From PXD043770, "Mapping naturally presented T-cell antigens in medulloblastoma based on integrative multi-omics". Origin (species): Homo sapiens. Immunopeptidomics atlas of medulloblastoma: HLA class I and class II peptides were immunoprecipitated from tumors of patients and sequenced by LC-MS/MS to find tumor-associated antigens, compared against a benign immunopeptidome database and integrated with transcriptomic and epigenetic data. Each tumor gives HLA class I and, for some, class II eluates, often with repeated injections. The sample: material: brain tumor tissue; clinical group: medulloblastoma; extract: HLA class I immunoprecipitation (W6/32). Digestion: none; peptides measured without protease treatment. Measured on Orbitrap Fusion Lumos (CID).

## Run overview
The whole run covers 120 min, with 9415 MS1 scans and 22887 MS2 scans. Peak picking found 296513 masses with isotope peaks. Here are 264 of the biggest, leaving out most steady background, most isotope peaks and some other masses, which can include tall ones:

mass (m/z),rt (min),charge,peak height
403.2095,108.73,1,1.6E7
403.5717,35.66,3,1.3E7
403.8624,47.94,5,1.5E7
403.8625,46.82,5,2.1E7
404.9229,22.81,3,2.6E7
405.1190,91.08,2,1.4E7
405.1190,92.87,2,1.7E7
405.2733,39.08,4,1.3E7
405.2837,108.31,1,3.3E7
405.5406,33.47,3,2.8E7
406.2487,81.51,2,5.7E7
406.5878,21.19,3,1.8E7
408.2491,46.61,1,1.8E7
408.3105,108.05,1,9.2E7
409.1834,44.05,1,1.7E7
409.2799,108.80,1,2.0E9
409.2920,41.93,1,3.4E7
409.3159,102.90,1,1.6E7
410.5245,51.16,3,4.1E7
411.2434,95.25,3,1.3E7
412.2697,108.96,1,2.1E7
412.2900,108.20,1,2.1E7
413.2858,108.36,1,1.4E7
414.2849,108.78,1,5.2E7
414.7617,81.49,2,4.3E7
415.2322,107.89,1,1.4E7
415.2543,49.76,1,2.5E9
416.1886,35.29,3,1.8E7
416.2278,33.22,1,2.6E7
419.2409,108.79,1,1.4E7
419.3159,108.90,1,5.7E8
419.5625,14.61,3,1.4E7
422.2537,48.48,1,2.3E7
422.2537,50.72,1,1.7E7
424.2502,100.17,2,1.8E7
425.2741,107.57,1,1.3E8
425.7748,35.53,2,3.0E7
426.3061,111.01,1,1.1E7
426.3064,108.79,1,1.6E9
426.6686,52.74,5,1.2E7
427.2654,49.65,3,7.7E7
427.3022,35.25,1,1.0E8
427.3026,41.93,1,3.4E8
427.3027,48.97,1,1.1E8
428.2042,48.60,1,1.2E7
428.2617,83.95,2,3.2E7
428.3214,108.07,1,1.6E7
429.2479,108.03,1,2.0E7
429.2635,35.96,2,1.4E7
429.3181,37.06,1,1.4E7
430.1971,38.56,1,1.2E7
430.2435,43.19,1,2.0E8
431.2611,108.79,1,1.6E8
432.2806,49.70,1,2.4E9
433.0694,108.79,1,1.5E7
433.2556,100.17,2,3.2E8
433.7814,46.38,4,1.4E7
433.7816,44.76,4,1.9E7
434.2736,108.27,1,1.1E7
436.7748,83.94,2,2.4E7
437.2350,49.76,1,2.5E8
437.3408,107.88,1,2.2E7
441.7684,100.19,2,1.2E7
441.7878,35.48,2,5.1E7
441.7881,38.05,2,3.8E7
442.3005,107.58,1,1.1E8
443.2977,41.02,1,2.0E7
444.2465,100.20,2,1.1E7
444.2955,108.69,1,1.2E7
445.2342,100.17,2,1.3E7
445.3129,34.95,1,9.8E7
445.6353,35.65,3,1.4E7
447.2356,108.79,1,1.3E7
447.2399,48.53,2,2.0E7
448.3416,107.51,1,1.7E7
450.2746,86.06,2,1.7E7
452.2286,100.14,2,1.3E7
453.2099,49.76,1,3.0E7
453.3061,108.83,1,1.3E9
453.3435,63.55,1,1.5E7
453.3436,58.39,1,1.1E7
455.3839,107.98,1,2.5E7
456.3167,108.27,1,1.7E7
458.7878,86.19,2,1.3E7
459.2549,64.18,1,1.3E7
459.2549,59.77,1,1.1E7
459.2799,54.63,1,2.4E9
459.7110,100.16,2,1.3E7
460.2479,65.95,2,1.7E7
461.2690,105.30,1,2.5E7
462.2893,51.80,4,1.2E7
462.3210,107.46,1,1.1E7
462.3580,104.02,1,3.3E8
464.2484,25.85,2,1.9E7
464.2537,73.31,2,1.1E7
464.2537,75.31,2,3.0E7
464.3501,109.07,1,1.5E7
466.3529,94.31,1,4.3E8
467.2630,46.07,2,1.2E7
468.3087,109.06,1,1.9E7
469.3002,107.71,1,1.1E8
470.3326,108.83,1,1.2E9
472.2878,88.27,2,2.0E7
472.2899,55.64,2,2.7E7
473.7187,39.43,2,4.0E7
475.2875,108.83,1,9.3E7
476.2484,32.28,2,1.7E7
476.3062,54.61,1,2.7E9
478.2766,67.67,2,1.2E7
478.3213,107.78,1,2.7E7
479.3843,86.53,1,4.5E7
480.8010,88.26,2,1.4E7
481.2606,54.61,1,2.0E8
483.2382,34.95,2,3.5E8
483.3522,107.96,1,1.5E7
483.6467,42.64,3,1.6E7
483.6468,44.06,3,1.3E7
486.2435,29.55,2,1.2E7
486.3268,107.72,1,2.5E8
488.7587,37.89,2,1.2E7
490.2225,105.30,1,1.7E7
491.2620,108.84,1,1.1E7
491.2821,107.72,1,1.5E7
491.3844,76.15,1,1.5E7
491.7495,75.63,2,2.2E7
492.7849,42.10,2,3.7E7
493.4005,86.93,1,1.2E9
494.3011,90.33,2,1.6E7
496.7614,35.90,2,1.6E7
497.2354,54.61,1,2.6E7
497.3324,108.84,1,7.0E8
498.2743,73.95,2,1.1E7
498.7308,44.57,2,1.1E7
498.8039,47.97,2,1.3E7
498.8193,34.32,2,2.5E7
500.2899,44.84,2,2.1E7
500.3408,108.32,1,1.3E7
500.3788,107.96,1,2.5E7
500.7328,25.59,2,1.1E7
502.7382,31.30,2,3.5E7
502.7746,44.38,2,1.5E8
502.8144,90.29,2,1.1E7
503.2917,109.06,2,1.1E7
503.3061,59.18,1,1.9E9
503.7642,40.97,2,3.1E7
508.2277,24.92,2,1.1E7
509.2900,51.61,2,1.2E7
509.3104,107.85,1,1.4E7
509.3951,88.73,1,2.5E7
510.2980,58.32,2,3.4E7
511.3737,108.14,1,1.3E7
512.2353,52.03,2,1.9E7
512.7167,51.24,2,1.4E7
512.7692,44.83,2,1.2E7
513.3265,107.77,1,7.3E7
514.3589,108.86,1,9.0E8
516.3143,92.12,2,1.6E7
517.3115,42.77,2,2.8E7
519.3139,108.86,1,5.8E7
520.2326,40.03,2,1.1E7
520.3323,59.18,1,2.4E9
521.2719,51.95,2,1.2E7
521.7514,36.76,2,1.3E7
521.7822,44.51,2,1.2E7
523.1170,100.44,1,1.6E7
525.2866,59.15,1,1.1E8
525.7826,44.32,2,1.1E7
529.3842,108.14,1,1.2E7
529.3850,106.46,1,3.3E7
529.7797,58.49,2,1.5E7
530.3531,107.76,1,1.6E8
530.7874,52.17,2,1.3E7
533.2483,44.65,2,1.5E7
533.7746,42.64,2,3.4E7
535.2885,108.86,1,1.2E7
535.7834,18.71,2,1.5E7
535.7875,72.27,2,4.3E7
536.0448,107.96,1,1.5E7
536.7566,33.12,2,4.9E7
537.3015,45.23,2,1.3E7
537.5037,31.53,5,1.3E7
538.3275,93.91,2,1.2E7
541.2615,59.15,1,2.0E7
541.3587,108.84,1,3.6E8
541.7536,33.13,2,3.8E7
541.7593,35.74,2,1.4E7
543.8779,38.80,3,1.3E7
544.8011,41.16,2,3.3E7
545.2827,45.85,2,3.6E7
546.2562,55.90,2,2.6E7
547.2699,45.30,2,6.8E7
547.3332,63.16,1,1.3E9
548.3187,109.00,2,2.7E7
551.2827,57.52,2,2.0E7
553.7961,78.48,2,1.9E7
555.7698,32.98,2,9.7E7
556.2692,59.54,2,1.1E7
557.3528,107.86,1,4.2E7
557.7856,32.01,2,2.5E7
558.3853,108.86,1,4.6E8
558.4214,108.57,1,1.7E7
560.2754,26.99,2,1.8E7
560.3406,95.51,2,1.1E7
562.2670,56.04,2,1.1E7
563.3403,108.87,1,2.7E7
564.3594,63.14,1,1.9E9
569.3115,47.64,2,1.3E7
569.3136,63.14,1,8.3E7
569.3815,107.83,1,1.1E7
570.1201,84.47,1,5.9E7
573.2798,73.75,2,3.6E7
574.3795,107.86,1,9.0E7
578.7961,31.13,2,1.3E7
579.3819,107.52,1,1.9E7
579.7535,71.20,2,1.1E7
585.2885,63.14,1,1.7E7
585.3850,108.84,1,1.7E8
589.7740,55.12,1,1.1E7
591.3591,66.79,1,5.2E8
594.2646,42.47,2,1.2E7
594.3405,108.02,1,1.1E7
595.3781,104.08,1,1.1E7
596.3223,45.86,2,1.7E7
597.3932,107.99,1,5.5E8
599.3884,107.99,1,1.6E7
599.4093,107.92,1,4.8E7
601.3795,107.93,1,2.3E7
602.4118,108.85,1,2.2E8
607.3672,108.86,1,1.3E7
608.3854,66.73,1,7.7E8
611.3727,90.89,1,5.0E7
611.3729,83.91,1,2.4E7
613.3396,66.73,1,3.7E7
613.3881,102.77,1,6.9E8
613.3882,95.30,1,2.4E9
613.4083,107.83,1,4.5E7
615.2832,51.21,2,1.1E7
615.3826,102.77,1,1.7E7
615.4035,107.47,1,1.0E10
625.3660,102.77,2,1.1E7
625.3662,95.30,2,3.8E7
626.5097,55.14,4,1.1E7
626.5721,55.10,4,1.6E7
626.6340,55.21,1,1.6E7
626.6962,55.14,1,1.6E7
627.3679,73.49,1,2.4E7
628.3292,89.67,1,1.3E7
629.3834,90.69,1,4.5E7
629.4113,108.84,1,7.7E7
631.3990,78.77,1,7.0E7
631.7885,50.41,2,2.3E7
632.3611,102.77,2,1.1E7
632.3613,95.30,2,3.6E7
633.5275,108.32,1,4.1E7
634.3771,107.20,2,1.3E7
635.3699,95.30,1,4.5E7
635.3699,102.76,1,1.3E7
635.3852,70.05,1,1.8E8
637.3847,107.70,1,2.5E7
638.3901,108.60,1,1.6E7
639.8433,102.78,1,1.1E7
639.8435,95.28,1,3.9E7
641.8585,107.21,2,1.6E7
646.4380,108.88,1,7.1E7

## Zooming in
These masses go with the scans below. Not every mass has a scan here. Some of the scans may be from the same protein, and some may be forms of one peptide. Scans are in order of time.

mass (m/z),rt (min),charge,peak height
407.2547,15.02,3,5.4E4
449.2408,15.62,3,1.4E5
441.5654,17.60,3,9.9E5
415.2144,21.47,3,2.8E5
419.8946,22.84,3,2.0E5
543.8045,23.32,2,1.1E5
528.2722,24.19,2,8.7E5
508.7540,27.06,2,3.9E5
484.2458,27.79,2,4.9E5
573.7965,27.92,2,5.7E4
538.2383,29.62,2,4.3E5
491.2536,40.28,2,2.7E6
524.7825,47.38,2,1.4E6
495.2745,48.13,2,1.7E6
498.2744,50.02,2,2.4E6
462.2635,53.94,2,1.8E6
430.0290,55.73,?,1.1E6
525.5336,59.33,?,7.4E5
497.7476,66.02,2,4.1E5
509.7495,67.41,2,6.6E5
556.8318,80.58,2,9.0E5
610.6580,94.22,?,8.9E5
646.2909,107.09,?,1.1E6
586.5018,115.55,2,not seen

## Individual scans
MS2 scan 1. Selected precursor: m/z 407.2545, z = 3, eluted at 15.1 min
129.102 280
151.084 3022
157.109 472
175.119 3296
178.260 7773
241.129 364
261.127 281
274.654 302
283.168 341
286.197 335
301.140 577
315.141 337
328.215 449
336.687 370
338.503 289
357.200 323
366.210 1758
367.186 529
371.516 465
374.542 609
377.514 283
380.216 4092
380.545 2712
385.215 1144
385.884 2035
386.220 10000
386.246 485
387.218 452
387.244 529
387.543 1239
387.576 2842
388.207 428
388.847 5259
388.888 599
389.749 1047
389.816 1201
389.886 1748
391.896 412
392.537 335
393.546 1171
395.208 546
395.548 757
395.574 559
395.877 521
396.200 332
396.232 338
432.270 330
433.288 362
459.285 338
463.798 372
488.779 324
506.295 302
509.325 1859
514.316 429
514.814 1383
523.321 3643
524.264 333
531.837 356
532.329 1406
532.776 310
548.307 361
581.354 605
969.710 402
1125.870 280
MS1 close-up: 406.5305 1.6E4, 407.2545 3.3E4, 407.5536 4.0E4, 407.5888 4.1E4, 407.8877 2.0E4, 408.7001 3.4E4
Rank 1: RTVGKLPRHR (70%)
Protein: Histone deacetylase 5 (HDAC5, Q9UQL6), if the peptide is right
What each peak is: 157.109 y1-H2O; 175.119 y1; 241.129 b2-NH3; 274.654 y4-NH3^2; 283.168 y4^2; 328.215 b6^2; 396.232 b4-H2O; 432.270 y7^2; 514.316 b9-H2O^2; 514.814 b9-NH3^2; 523.321 b9^2; 532.329 y9^2; 548.307 y4-NH3

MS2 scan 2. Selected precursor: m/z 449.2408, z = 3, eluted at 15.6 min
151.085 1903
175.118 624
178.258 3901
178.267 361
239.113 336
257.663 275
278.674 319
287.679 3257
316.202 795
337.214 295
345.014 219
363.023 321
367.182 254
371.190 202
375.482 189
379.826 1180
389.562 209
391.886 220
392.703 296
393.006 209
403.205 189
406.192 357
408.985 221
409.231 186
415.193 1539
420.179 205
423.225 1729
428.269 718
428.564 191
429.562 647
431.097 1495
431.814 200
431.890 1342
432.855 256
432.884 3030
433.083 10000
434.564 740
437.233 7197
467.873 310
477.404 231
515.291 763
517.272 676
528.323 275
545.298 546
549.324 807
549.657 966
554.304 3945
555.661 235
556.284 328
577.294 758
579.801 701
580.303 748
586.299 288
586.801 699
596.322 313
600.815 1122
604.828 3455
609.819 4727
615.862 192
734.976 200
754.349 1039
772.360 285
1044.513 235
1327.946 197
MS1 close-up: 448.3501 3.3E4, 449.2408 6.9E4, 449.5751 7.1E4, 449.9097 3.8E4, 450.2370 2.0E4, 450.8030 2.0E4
Rank 1: HTYIQESRRR (65%)
Protein: Leucine-rich repeat-containing protein 39 (LRRC39, Q96DD0), if the peptide is right
What each peak is: 175.118 y1; 239.113 b2; 278.674 y4-H2O^2; 287.679 y4^2; 371.190 IQE internal; 545.298 y8-H2O^2; 554.304 y8^2; 577.294 b9-H2O^2; 586.299 b9^2; 604.828 y9^2; 754.349 b6-H2O; 772.360 b6

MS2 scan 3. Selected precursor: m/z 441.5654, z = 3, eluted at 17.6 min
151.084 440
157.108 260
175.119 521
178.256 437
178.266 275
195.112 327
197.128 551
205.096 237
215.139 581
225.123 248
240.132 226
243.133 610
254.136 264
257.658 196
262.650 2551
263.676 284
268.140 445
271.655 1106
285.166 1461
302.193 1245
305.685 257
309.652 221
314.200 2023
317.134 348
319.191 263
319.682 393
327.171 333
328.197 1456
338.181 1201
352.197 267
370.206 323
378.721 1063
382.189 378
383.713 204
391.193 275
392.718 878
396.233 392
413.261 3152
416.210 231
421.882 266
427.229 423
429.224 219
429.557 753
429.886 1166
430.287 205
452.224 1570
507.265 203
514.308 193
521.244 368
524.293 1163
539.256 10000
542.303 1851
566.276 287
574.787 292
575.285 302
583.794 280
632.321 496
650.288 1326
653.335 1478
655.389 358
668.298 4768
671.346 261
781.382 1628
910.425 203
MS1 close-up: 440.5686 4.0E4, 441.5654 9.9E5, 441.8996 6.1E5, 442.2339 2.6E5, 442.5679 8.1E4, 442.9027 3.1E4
Rank 1: RQKELESNYR (99%)
Protein: Protein OS-9 (OS9, Q13438)
What each peak is: 157.108 y1-H2O; 175.119 y1; 215.139 EL-CO internal; 225.123 EL-H2O internal; 243.133 EL internal; 262.650 b4-H2O^2; 268.140 b2-NH3; 271.655 b4^2; 285.166 b2; 319.191 b5-H2O^2; 319.682 b5-NH3^2; 328.197 b5^2; 338.181 y2; 382.189 y6-H2O^2; 383.713 b6-H2O^2; 391.193 y6^2; 392.718 b6^2; 396.233 b3-NH3; 413.261 b3; 427.229 b7-H2O^2; 452.224 y3; 514.308 a4; 521.244 y4-H2O; 524.293 b4-H2O; 539.256 y4; 542.303 b4; 566.276 b9-NH3^2; 574.787 b9^2; 575.285 b9^2+i; 583.794 y9^2; 650.288 y5-H2O; 655.389 b5; 668.298 y5; 781.382 y6; 910.425 y7

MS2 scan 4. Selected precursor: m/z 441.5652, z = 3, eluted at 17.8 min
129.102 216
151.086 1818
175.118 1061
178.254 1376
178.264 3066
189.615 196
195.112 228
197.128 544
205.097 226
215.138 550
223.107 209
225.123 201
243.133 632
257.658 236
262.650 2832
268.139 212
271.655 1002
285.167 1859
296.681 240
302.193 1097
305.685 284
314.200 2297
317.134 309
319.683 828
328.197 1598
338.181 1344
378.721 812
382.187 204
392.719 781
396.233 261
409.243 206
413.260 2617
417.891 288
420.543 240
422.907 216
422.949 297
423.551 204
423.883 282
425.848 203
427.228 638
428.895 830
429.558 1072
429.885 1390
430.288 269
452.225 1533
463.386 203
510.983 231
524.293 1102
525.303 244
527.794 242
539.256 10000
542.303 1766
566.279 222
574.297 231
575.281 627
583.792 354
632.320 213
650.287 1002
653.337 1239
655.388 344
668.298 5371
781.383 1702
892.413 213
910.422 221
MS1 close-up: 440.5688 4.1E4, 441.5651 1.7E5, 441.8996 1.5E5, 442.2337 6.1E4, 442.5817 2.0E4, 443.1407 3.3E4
The same precursor as scan 3 and at about the same time. Recurring here: that scan's y1, y2, y3, y4, y5, y6, y7 and y9^2.
Rank 1: RQKELESNYR (99%)
Protein: Protein OS-9 (OS9, Q13438)
What each peak is: 175.118 y1; 215.138 EL-CO internal; 225.123 EL-H2O internal; 243.133 EL internal; 262.650 b4-H2O^2; 268.139 b2-NH3; 271.655 b4^2; 285.167 b2; 319.683 b5-NH3^2; 328.197 b5^2; 338.181 y2; 382.187 y6-H2O^2; 392.719 b6^2; 396.233 b3-NH3; 413.260 b3; 427.228 b7-H2O^2; 452.225 y3; 524.293 b4-H2O; 539.256 y4; 542.303 b4; 566.279 b9-NH3^2; 575.281 y9-NH3^2; 583.792 y9^2; 650.287 y5-H2O; 655.388 b5; 668.298 y5; 781.383 y6; 892.413 y7-H2O; 910.422 y7

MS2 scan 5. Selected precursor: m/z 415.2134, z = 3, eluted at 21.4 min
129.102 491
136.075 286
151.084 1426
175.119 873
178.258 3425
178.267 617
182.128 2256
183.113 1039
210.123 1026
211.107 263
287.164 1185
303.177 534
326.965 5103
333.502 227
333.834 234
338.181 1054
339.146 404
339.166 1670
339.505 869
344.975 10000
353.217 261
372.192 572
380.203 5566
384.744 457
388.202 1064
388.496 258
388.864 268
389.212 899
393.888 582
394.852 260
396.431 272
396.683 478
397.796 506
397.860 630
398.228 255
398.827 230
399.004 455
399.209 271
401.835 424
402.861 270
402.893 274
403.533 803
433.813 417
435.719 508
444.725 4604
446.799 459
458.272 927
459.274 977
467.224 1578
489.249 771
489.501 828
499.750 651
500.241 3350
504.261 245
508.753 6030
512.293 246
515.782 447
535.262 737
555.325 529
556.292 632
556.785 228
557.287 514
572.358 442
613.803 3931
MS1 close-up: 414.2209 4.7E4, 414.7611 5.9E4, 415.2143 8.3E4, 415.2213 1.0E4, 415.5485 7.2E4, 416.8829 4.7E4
Rank 1: QVQEWNRQR (99%)
Protein: Transcription elongation factor SPT6 (SUPT6H, Q7KZ85)
What each peak is: 175.119 y1; 210.123 b2-H2O; 211.107 b2-NH3; 287.164 y4^2; 303.177 y2; 338.181 b3-H2O; 339.166 b3-NH3; 339.505 y7^3; 380.203 y5^2; 399.209 NRQ internal; 435.719 y6-H2O^2; 444.725 y6^2; 459.274 y3; 467.224 b4-H2O; 499.750 y7-H2O^2; 500.241 y7-NH3^2; 508.753 y7^2; 535.262 b8^2; 556.292 y4-NH3

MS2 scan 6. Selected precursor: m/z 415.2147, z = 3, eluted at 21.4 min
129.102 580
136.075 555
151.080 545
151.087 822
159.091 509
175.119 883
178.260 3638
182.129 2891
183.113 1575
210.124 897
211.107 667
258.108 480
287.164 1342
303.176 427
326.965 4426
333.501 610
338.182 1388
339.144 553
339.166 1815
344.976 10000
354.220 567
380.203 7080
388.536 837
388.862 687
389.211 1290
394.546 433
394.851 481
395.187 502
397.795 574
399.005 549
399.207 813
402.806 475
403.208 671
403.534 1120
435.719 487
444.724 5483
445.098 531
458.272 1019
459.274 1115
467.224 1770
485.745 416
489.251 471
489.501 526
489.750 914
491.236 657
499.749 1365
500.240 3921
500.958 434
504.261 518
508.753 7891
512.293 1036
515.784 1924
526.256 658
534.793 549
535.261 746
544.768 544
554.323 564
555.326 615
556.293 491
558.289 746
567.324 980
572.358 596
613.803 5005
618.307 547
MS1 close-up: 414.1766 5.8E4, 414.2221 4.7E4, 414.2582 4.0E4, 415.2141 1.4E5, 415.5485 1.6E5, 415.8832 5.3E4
The same precursor as scan 5 and at about the same time. The peaks in common include scan 5's b8^2, y1, y2, y3, y4^2, y5^2, y6^2 and y7^2.
Rank 1: QVQEWNRQR (99%)
Protein: Transcription elongation factor SPT6 (SUPT6H, Q7KZ85)
What each peak is: 159.091 immonium W; 175.119 y1; 210.124 b2-H2O; 211.107 b2-NH3; 258.108 QE internal; 287.164 y4^2; 303.176 y2; 338.182 b3-H2O; 339.166 b3-NH3; 380.203 y5^2; 399.207 NRQ internal; 435.719 y6-H2O^2; 444.724 y6^2; 459.274 y3; 467.224 b4-H2O; 499.749 y7-H2O^2; 500.240 y7-NH3^2; 508.753 y7^2; 526.256 b8-H2O^2; 535.261 b8^2; 556.293 y4-NH3; 558.289 y8^2

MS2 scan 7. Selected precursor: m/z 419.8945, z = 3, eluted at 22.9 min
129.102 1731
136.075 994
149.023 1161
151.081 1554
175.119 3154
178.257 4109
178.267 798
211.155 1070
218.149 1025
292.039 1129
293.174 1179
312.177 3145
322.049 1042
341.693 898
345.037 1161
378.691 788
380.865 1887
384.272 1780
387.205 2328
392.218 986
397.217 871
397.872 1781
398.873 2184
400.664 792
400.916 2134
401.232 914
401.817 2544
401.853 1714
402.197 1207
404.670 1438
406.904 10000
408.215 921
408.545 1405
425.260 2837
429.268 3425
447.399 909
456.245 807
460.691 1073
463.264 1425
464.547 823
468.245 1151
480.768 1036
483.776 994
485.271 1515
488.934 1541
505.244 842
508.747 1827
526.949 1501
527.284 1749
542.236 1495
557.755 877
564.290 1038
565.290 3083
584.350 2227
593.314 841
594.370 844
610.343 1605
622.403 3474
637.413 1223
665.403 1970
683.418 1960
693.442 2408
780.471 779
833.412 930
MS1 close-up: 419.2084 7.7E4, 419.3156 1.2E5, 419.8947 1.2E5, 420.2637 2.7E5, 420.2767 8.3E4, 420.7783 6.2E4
Rank 1: KINEYGQIHR (99%)
Protein: Matrilin-3 (MATN3, O15232)
What each peak is: 136.075 immonium Y; 175.119 y1; 312.177 y2; 378.691 y6-NH3^2; 387.205 y6^2; 425.260 y3; 468.245 b4-NH3; 485.271 b4; 508.747 y8^2; 565.290 y9^2; 593.314 y5-NH3; 610.343 y5; 833.412 b7

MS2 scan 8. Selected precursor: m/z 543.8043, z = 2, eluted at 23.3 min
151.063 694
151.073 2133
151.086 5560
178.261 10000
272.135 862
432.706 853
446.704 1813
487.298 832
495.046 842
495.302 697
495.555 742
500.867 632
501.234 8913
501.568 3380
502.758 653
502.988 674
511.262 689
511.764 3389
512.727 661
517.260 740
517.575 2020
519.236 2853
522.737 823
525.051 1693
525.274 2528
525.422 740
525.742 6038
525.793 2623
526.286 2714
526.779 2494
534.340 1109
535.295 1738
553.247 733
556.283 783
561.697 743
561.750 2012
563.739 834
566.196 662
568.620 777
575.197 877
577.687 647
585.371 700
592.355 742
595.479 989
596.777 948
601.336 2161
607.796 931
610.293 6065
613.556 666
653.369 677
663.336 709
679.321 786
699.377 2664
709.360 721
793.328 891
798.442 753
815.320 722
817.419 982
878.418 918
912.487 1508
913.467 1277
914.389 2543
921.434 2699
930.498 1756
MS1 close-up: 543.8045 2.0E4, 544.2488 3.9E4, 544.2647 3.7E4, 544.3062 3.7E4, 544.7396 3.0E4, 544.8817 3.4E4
Rank 1: RLSENVVNR (90%)
Protein: MICOS complex subunit MIC25 (CHCHD6, Q9BRQ6)
What each peak is: 272.135 y2-NH3; 487.298 y4; 535.295 parent-NH3^2; 601.336 y5; 699.377 b6; 798.442 b7; 817.419 y7; 912.487 b8; 913.467 y8-NH3; 930.498 y8

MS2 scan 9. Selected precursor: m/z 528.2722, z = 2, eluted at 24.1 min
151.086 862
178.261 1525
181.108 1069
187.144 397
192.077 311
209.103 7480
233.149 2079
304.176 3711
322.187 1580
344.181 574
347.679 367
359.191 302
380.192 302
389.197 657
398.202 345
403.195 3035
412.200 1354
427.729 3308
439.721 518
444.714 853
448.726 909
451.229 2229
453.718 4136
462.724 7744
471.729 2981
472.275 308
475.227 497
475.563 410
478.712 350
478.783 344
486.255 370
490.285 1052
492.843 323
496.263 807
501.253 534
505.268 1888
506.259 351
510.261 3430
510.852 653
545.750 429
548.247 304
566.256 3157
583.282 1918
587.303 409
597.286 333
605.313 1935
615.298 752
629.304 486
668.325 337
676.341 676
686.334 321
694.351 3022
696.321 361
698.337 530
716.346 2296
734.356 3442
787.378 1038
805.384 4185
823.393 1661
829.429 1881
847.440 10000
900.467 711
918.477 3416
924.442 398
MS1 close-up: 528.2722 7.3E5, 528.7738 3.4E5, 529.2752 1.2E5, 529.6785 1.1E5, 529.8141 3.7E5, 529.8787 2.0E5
Rank 1: HAIEDKETI (99%)
Protein: Scaffold attachment factor B1 (SAFB, Q15424)
What each peak is: 181.108 a2; 209.103 b2; 233.149 y2; 304.176 b3-H2O; 322.187 b3; 344.181 y3-H2O; 347.679 b6^2; 359.191 KET internal; 403.195 b7-H2O^2; 412.200 b7^2; 451.229 b4; 453.718 b8-H2O^2; 462.724 b8^2; 472.275 y4-H2O; 486.255 IEDK internal; 490.285 y4; 548.247 b5-H2O; 566.256 b5; 587.303 y5-H2O; 605.313 y5; 676.341 b6-H2O; 694.351 b6; 716.346 y6-H2O; 734.356 y6; 805.384 b7-H2O; 823.393 b7; 829.429 y7-H2O; 847.440 y7; 900.467 y8-H2O; 918.477 y8; 924.442 b8

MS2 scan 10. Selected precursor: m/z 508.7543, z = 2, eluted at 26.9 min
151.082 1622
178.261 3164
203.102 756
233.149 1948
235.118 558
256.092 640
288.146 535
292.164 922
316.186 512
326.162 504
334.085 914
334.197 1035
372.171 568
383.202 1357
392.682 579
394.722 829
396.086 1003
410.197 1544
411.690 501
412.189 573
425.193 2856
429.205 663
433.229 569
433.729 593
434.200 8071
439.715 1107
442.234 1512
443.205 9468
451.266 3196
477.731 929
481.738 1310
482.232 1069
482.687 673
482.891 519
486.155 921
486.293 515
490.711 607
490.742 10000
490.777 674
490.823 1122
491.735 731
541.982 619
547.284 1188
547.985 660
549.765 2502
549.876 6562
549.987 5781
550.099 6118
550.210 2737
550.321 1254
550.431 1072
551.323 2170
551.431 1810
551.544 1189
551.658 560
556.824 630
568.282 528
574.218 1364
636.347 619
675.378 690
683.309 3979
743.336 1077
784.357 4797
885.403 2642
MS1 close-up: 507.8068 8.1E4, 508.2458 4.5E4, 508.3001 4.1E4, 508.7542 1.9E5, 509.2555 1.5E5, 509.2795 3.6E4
Rank 1: DPERGQTTL (99%)
Protein: Structural maintenance of chromosomes protein 6 (SMC6, Q96SB8)
What each peak is: 233.149 y2; 316.186 y3-H2O; 334.197 y3; 383.202 PER internal; 392.682 b7^2; 434.200 b8-H2O^2; 442.234 y8-H2O^2; 443.205 b8^2; 568.282 PERGQ internal; 675.378 y6; 683.309 b6; 784.357 b7; 885.403 b8

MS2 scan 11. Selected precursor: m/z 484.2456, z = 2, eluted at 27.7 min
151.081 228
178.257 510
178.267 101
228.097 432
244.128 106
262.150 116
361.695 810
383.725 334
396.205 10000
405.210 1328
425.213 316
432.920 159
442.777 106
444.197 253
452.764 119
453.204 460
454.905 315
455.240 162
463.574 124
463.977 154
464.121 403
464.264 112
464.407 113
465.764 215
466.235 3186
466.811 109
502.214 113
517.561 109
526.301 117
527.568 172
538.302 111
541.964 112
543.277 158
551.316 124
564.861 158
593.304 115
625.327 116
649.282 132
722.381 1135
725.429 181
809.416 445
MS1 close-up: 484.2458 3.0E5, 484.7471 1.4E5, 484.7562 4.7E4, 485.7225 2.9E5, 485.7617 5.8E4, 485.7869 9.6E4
Rank 1: ASSPSIYSR (99%)
Protein: Vascular endothelial growth factor receptor 3 (FLT4, P35916)
What each peak is: 228.097 b3-H2O; 262.150 y2; 361.695 y6^2; 396.205 y7-H2O^2; 405.210 y7^2; 425.213 y3; 538.302 y4; 543.277 b6; 625.327 y5; 722.381 y6; 809.416 y7

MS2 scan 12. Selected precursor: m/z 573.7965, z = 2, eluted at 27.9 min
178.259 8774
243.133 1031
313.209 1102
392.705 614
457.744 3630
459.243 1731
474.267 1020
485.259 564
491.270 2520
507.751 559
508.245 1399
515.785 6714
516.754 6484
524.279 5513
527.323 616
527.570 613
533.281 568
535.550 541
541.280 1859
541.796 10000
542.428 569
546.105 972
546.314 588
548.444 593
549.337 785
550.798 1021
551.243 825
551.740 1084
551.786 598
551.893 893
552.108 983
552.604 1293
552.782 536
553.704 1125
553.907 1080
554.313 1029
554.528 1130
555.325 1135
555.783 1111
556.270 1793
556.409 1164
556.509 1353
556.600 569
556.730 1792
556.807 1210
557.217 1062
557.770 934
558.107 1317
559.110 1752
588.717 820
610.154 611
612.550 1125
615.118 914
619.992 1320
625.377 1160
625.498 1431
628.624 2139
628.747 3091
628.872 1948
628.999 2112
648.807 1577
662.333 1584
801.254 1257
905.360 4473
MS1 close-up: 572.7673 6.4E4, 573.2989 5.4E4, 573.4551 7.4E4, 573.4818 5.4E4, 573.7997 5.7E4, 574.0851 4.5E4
Rank 1: unknown

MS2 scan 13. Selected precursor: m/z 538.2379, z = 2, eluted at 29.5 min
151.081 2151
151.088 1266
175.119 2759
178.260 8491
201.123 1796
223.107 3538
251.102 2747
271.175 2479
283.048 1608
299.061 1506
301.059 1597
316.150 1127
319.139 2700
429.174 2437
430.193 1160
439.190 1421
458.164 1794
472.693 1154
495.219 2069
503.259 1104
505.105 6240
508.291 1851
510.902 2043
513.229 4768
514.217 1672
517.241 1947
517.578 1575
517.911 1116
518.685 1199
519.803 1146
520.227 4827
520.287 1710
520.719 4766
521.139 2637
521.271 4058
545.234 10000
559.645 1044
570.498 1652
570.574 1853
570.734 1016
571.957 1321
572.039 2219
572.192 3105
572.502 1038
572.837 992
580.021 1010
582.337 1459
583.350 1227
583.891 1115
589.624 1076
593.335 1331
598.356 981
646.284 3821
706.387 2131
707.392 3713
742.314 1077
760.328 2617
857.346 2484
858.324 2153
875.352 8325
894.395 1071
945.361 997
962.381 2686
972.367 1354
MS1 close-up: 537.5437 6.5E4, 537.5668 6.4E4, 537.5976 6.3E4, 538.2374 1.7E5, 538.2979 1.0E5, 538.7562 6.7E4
Rank 1: LSDNTPEHY (99%)
Protein: Paladin (PALD1, Q9ULE6)
What each peak is: 201.123 b2; 316.150 b3; 319.139 y2; 429.174 y7-H2O^2; 430.193 b4; 439.190 b8-NH3^2; 472.693 y8-H2O^2; 513.229 b5-H2O; 514.217 b5-NH3; 545.234 y4; 646.284 y5; 742.314 y6-H2O; 760.328 y6; 857.346 y7-H2O; 858.324 y7-NH3; 875.352 y7; 894.395 b8; 945.361 y8-NH3; 962.381 y8

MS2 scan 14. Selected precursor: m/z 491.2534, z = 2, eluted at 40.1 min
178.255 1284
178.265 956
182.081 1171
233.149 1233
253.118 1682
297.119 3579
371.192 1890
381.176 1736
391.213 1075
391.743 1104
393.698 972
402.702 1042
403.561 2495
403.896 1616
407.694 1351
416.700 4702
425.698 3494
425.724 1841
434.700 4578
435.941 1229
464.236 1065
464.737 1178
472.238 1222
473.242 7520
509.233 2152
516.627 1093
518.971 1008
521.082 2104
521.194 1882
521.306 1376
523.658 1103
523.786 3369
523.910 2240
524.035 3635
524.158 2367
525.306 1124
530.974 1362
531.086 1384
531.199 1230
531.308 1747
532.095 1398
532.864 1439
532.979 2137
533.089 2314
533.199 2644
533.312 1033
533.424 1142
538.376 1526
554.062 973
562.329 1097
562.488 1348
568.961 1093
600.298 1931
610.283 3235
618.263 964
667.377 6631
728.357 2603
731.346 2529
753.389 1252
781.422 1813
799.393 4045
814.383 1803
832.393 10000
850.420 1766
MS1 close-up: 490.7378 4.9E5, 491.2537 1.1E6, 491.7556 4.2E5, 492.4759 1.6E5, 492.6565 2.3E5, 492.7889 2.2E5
Rank 1: EANPSHLTL (99%)
Protein: Palladin (PALLD, Q8WX93)
What each peak is: 233.149 y2; 297.119 b3-H2O; 391.213 y7^2; 416.700 b8-H2O^2; 618.263 b6-H2O; 667.377 y6; 731.346 b7-H2O; 781.422 y7; 832.393 b8-H2O
Probably mixed in: VGDVTGAQAY/2 at m/z 490.74, with 182.081 y1; 253.118 y2; 371.192 b4; 381.176 y3; 472.238 b5; 509.233 y5; 600.298 b7; 610.283 y6; 728.357 b8; 799.393 b9

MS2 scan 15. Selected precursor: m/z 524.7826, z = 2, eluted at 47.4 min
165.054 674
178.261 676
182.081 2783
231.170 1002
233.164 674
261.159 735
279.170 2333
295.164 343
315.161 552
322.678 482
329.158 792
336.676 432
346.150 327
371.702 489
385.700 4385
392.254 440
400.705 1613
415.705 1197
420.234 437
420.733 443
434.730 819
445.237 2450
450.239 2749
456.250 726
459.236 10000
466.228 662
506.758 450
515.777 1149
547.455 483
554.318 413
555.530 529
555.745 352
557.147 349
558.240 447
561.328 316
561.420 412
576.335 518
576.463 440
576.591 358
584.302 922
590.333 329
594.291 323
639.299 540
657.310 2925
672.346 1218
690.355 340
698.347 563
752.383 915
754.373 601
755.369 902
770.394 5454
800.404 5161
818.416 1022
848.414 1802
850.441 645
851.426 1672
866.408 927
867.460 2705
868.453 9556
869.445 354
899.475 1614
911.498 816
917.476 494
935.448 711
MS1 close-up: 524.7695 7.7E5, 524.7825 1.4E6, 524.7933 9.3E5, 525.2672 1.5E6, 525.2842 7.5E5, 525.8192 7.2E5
Rank 1: HPEHGVLFL (99%)
Protein: VPS35 endosomal protein-sorting factor-like (VPS35L, Q7Z3J2)
What each peak is: 261.159 y2-H2O; 279.170 y2; 329.158 b6^2; 346.150 b3-H2O; 385.700 b7^2; 392.254 y3; 456.250 y8^2; 459.236 b8^2; 515.777 parent-H2O^2; 558.240 b5; 639.299 b6-H2O; 657.310 b6; 752.383 b7-H2O; 770.394 b7; 911.498 y8
Probably mixed in: VIDQQNGLY/2 at m/z 525.27, with 182.081 y1; 295.164 y2; 466.228 y4; 584.302 b5; 594.291 y5; 698.347 b6; 755.369 b7; 868.453 b8

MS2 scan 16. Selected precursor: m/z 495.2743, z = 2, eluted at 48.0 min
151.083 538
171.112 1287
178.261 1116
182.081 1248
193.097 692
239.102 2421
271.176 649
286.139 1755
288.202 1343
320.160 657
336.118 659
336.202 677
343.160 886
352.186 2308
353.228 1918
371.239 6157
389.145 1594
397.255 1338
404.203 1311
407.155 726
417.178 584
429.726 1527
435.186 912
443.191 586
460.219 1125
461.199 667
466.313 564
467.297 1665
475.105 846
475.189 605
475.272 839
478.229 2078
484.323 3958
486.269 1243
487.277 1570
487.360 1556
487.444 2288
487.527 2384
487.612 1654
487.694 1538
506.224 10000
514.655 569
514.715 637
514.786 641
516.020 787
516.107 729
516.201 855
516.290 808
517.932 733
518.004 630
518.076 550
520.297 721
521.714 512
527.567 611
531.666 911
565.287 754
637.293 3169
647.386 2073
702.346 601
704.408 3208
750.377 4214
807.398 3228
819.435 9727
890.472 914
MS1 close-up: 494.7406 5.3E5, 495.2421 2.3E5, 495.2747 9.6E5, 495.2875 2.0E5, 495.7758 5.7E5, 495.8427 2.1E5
Rank 1: VADGYPVRL (99%)
Protein: Palladin (PALLD, Q8WX93)
What each peak is: 171.112 b2; 271.176 y2-NH3; 286.139 b3; 288.202 y2; 336.118 DGY internal; 343.160 b4; 353.228 PVR internal; 407.155 ADGY internal; 429.726 b8^2; 466.313 y4-H2O; 467.297 y4-NH3; 478.229 a5; 484.323 y4; 486.269 parent-H2O^2; 506.224 b5; 516.290 YPVR internal; 647.386 y5; 702.346 b7; 704.408 y6; 819.435 y7; 890.472 y8
Probably mixed in: HSDPSILGY/2 at m/z 494.74, with 182.081 y1; 239.102 y2; 352.186 y3; 637.293 b6; 750.377 b7; 807.398 b8

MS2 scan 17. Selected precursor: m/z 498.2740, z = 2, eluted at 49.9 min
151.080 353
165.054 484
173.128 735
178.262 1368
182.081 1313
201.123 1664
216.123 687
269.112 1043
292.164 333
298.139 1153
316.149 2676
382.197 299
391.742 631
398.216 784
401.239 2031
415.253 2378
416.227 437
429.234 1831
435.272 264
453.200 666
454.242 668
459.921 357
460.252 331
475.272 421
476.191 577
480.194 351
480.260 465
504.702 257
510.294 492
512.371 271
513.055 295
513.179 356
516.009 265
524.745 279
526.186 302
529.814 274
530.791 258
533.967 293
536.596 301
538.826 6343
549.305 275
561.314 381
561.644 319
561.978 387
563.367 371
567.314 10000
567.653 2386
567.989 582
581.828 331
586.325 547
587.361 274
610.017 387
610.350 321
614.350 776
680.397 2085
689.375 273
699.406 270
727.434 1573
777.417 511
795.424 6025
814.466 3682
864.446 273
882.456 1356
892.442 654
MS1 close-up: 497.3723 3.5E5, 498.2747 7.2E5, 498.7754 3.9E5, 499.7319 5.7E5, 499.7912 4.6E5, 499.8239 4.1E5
Rank 1: LSDLGKLSY (99%)
Protein: Histone acetyltransferase KAT8 (KAT8, Q9H7Z6)
What each peak is: 173.128 a2; 182.081 y1; 201.123 b2; 269.112 y2; 298.139 b3-H2O; 316.149 b3; 382.197 y3; 398.216 y7^2; 401.239 a4; 429.234 b4; 510.294 y4; 549.305 y5-H2O; 567.314 y5; 614.350 b6; 680.397 y6; 727.434 b7; 777.417 y7-H2O; 795.424 y7; 814.466 b8; 864.446 y8-H2O; 882.456 y8

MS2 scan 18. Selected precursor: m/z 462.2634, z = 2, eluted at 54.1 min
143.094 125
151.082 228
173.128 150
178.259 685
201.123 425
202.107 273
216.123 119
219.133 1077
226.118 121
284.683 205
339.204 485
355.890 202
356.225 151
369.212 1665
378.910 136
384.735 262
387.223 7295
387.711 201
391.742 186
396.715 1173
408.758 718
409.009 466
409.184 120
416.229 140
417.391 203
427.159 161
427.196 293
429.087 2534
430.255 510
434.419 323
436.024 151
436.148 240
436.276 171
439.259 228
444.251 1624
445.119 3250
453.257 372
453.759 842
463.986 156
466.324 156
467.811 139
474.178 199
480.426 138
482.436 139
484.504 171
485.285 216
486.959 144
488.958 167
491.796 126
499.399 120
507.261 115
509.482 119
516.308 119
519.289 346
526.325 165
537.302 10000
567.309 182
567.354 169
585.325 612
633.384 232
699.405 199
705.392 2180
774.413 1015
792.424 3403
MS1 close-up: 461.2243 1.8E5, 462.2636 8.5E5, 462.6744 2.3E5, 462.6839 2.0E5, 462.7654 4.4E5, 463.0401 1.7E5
Rank 1: IPQPTPASL (98%)
Protein: Transcriptional repressor p66-alpha (GATAD2A, Q86YP4)
What each peak is: 201.123 y2-H2O; 219.133 y2; 226.118 PQ internal; 339.204 b3; 369.212 y4-H2O; 387.223 y4; 453.257 parent-H2O^2; 519.289 b5-H2O; 537.302 b5; 567.309 y6-H2O; 585.325 y6; 705.392 b7; 774.413 b8-H2O; 792.424 b8

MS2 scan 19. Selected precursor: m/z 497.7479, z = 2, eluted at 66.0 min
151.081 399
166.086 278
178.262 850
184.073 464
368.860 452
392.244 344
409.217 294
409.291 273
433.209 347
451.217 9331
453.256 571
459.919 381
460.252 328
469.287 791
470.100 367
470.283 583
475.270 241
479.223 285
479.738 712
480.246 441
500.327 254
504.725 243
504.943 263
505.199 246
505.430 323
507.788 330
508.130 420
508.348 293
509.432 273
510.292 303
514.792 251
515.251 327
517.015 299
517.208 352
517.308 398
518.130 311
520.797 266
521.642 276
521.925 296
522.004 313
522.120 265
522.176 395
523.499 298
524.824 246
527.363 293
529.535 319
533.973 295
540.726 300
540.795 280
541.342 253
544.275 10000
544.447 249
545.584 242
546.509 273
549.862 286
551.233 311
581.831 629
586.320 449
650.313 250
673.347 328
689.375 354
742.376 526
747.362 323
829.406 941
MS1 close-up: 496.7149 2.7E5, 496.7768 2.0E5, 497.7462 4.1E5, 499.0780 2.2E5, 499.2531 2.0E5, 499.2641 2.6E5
Rank 1: YPSPVPTSF (75%)
Protein: Early growth response protein 1 (EGR1, P18146), if the peptide is right
What each peak is: 166.086 y1; 433.209 y4-H2O; 451.217 y4; 544.275 b5; 742.376 b7; 829.406 b8

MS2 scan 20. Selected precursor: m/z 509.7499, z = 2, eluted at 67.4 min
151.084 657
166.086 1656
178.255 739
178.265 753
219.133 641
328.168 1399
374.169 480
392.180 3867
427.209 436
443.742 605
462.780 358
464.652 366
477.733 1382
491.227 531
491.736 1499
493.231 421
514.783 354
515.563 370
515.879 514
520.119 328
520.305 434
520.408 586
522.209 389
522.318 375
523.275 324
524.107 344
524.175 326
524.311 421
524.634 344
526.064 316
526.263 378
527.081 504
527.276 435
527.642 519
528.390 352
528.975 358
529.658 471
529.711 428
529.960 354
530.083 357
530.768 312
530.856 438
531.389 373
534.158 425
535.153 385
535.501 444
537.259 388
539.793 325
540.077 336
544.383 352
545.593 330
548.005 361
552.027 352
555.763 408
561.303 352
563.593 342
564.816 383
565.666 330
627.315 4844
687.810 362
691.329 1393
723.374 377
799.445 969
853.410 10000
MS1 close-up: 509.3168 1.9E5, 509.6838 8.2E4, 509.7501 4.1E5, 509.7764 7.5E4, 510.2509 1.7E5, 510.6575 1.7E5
Rank 1: MPVPTTPEF (98%)
Protein: Mediator of DNA damage checkpoint protein 1 (MDC1, Q14676)
What each peak is: 166.086 y1; 328.168 b3; 374.169 y3-H2O; 392.180 y3; 493.231 y4; 526.263 b5; 627.315 b6; 691.329 y6; 853.410 b8

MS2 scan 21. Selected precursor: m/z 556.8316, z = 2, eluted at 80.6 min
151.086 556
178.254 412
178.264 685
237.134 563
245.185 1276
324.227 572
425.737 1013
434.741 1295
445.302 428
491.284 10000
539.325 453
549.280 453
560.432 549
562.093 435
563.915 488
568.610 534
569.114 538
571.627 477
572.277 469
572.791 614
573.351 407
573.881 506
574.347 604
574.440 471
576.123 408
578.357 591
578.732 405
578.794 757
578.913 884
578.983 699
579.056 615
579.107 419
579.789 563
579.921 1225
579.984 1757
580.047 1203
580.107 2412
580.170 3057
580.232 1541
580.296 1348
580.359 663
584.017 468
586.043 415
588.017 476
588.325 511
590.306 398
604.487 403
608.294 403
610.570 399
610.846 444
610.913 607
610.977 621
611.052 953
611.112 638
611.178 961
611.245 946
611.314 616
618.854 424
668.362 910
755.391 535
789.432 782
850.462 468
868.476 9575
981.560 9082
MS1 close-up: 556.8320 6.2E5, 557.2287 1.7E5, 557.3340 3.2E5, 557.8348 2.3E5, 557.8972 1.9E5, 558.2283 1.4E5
Rank 1: LPISQESLLL (98%)
Protein: Gamma-adducin (ADD3, Q9UEY8)
What each peak is: 245.185 y2; 324.227 b3; 445.302 y4; 574.347 y5; 668.362 b6; 755.391 b7; 789.432 y7; 850.462 b8-H2O; 868.476 b8; 981.560 b9

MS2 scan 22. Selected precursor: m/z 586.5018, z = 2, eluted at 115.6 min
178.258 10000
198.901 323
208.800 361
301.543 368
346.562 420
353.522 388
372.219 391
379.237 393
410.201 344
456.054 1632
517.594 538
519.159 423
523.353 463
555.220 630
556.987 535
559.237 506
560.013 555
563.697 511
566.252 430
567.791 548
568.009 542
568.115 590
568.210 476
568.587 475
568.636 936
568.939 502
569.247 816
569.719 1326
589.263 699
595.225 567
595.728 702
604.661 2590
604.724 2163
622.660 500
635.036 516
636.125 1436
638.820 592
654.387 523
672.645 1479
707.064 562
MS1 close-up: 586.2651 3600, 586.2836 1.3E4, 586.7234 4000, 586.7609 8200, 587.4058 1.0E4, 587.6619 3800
Rank 1: no peptide assigned

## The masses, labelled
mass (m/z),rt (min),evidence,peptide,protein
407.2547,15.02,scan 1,RTVGKLPRHR (uncertain),"HDAC5, if the peptide is right"
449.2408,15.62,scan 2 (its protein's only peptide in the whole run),HTYIQESRRR (uncertain),"LRRC39, if the peptide is right (rests on one peptide)"
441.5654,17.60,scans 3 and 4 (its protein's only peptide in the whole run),RQKELESNYR,OS9 (rests on one peptide)
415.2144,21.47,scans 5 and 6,QVQEWNRQR,SUPT6H
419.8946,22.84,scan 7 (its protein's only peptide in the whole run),KINEYGQIHR,MATN3 (rests on one peptide)
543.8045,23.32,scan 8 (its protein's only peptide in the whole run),RLSENVVNR,CHCHD6 (rests on one peptide)
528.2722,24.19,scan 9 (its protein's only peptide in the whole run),HAIEDKETI,SAFB (rests on one peptide)
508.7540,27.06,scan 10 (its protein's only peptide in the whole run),DPERGQTTL,SMC6 (rests on one peptide)
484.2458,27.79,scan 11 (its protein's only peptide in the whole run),ASSPSIYSR,FLT4 (rests on one peptide)
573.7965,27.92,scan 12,not assigned,-
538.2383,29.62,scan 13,LSDNTPEHY,PALD1
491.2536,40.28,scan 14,EANPSHLTL,PALLD
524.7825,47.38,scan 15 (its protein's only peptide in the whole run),HPEHGVLFL,VPS35L (rests on one peptide)
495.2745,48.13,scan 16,VADGYPVRL,PALLD
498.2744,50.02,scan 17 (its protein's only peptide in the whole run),LSDLGKLSY,KAT8 (rests on one peptide)
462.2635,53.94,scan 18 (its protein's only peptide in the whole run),IPQPTPASL,GATAD2A (rests on one peptide)
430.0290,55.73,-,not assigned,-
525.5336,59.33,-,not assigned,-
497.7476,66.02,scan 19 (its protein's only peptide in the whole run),YPSPVPTSF (uncertain),"EGR1, if the peptide is right (rests on one peptide)"
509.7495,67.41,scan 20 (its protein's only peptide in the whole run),MPVPTTPEF,MDC1 (rests on one peptide)
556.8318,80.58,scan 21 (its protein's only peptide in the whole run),LPISQESLLL,ADD3 (rests on one peptide)
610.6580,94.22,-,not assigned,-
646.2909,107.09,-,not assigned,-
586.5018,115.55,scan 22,not assigned,-

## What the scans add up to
- Scans 14 and 16: 2 peptides of Palladin (PALLD, Q8WX93). These scans cover residues 1245-1253 and 1365-1373 of its 1383 residues.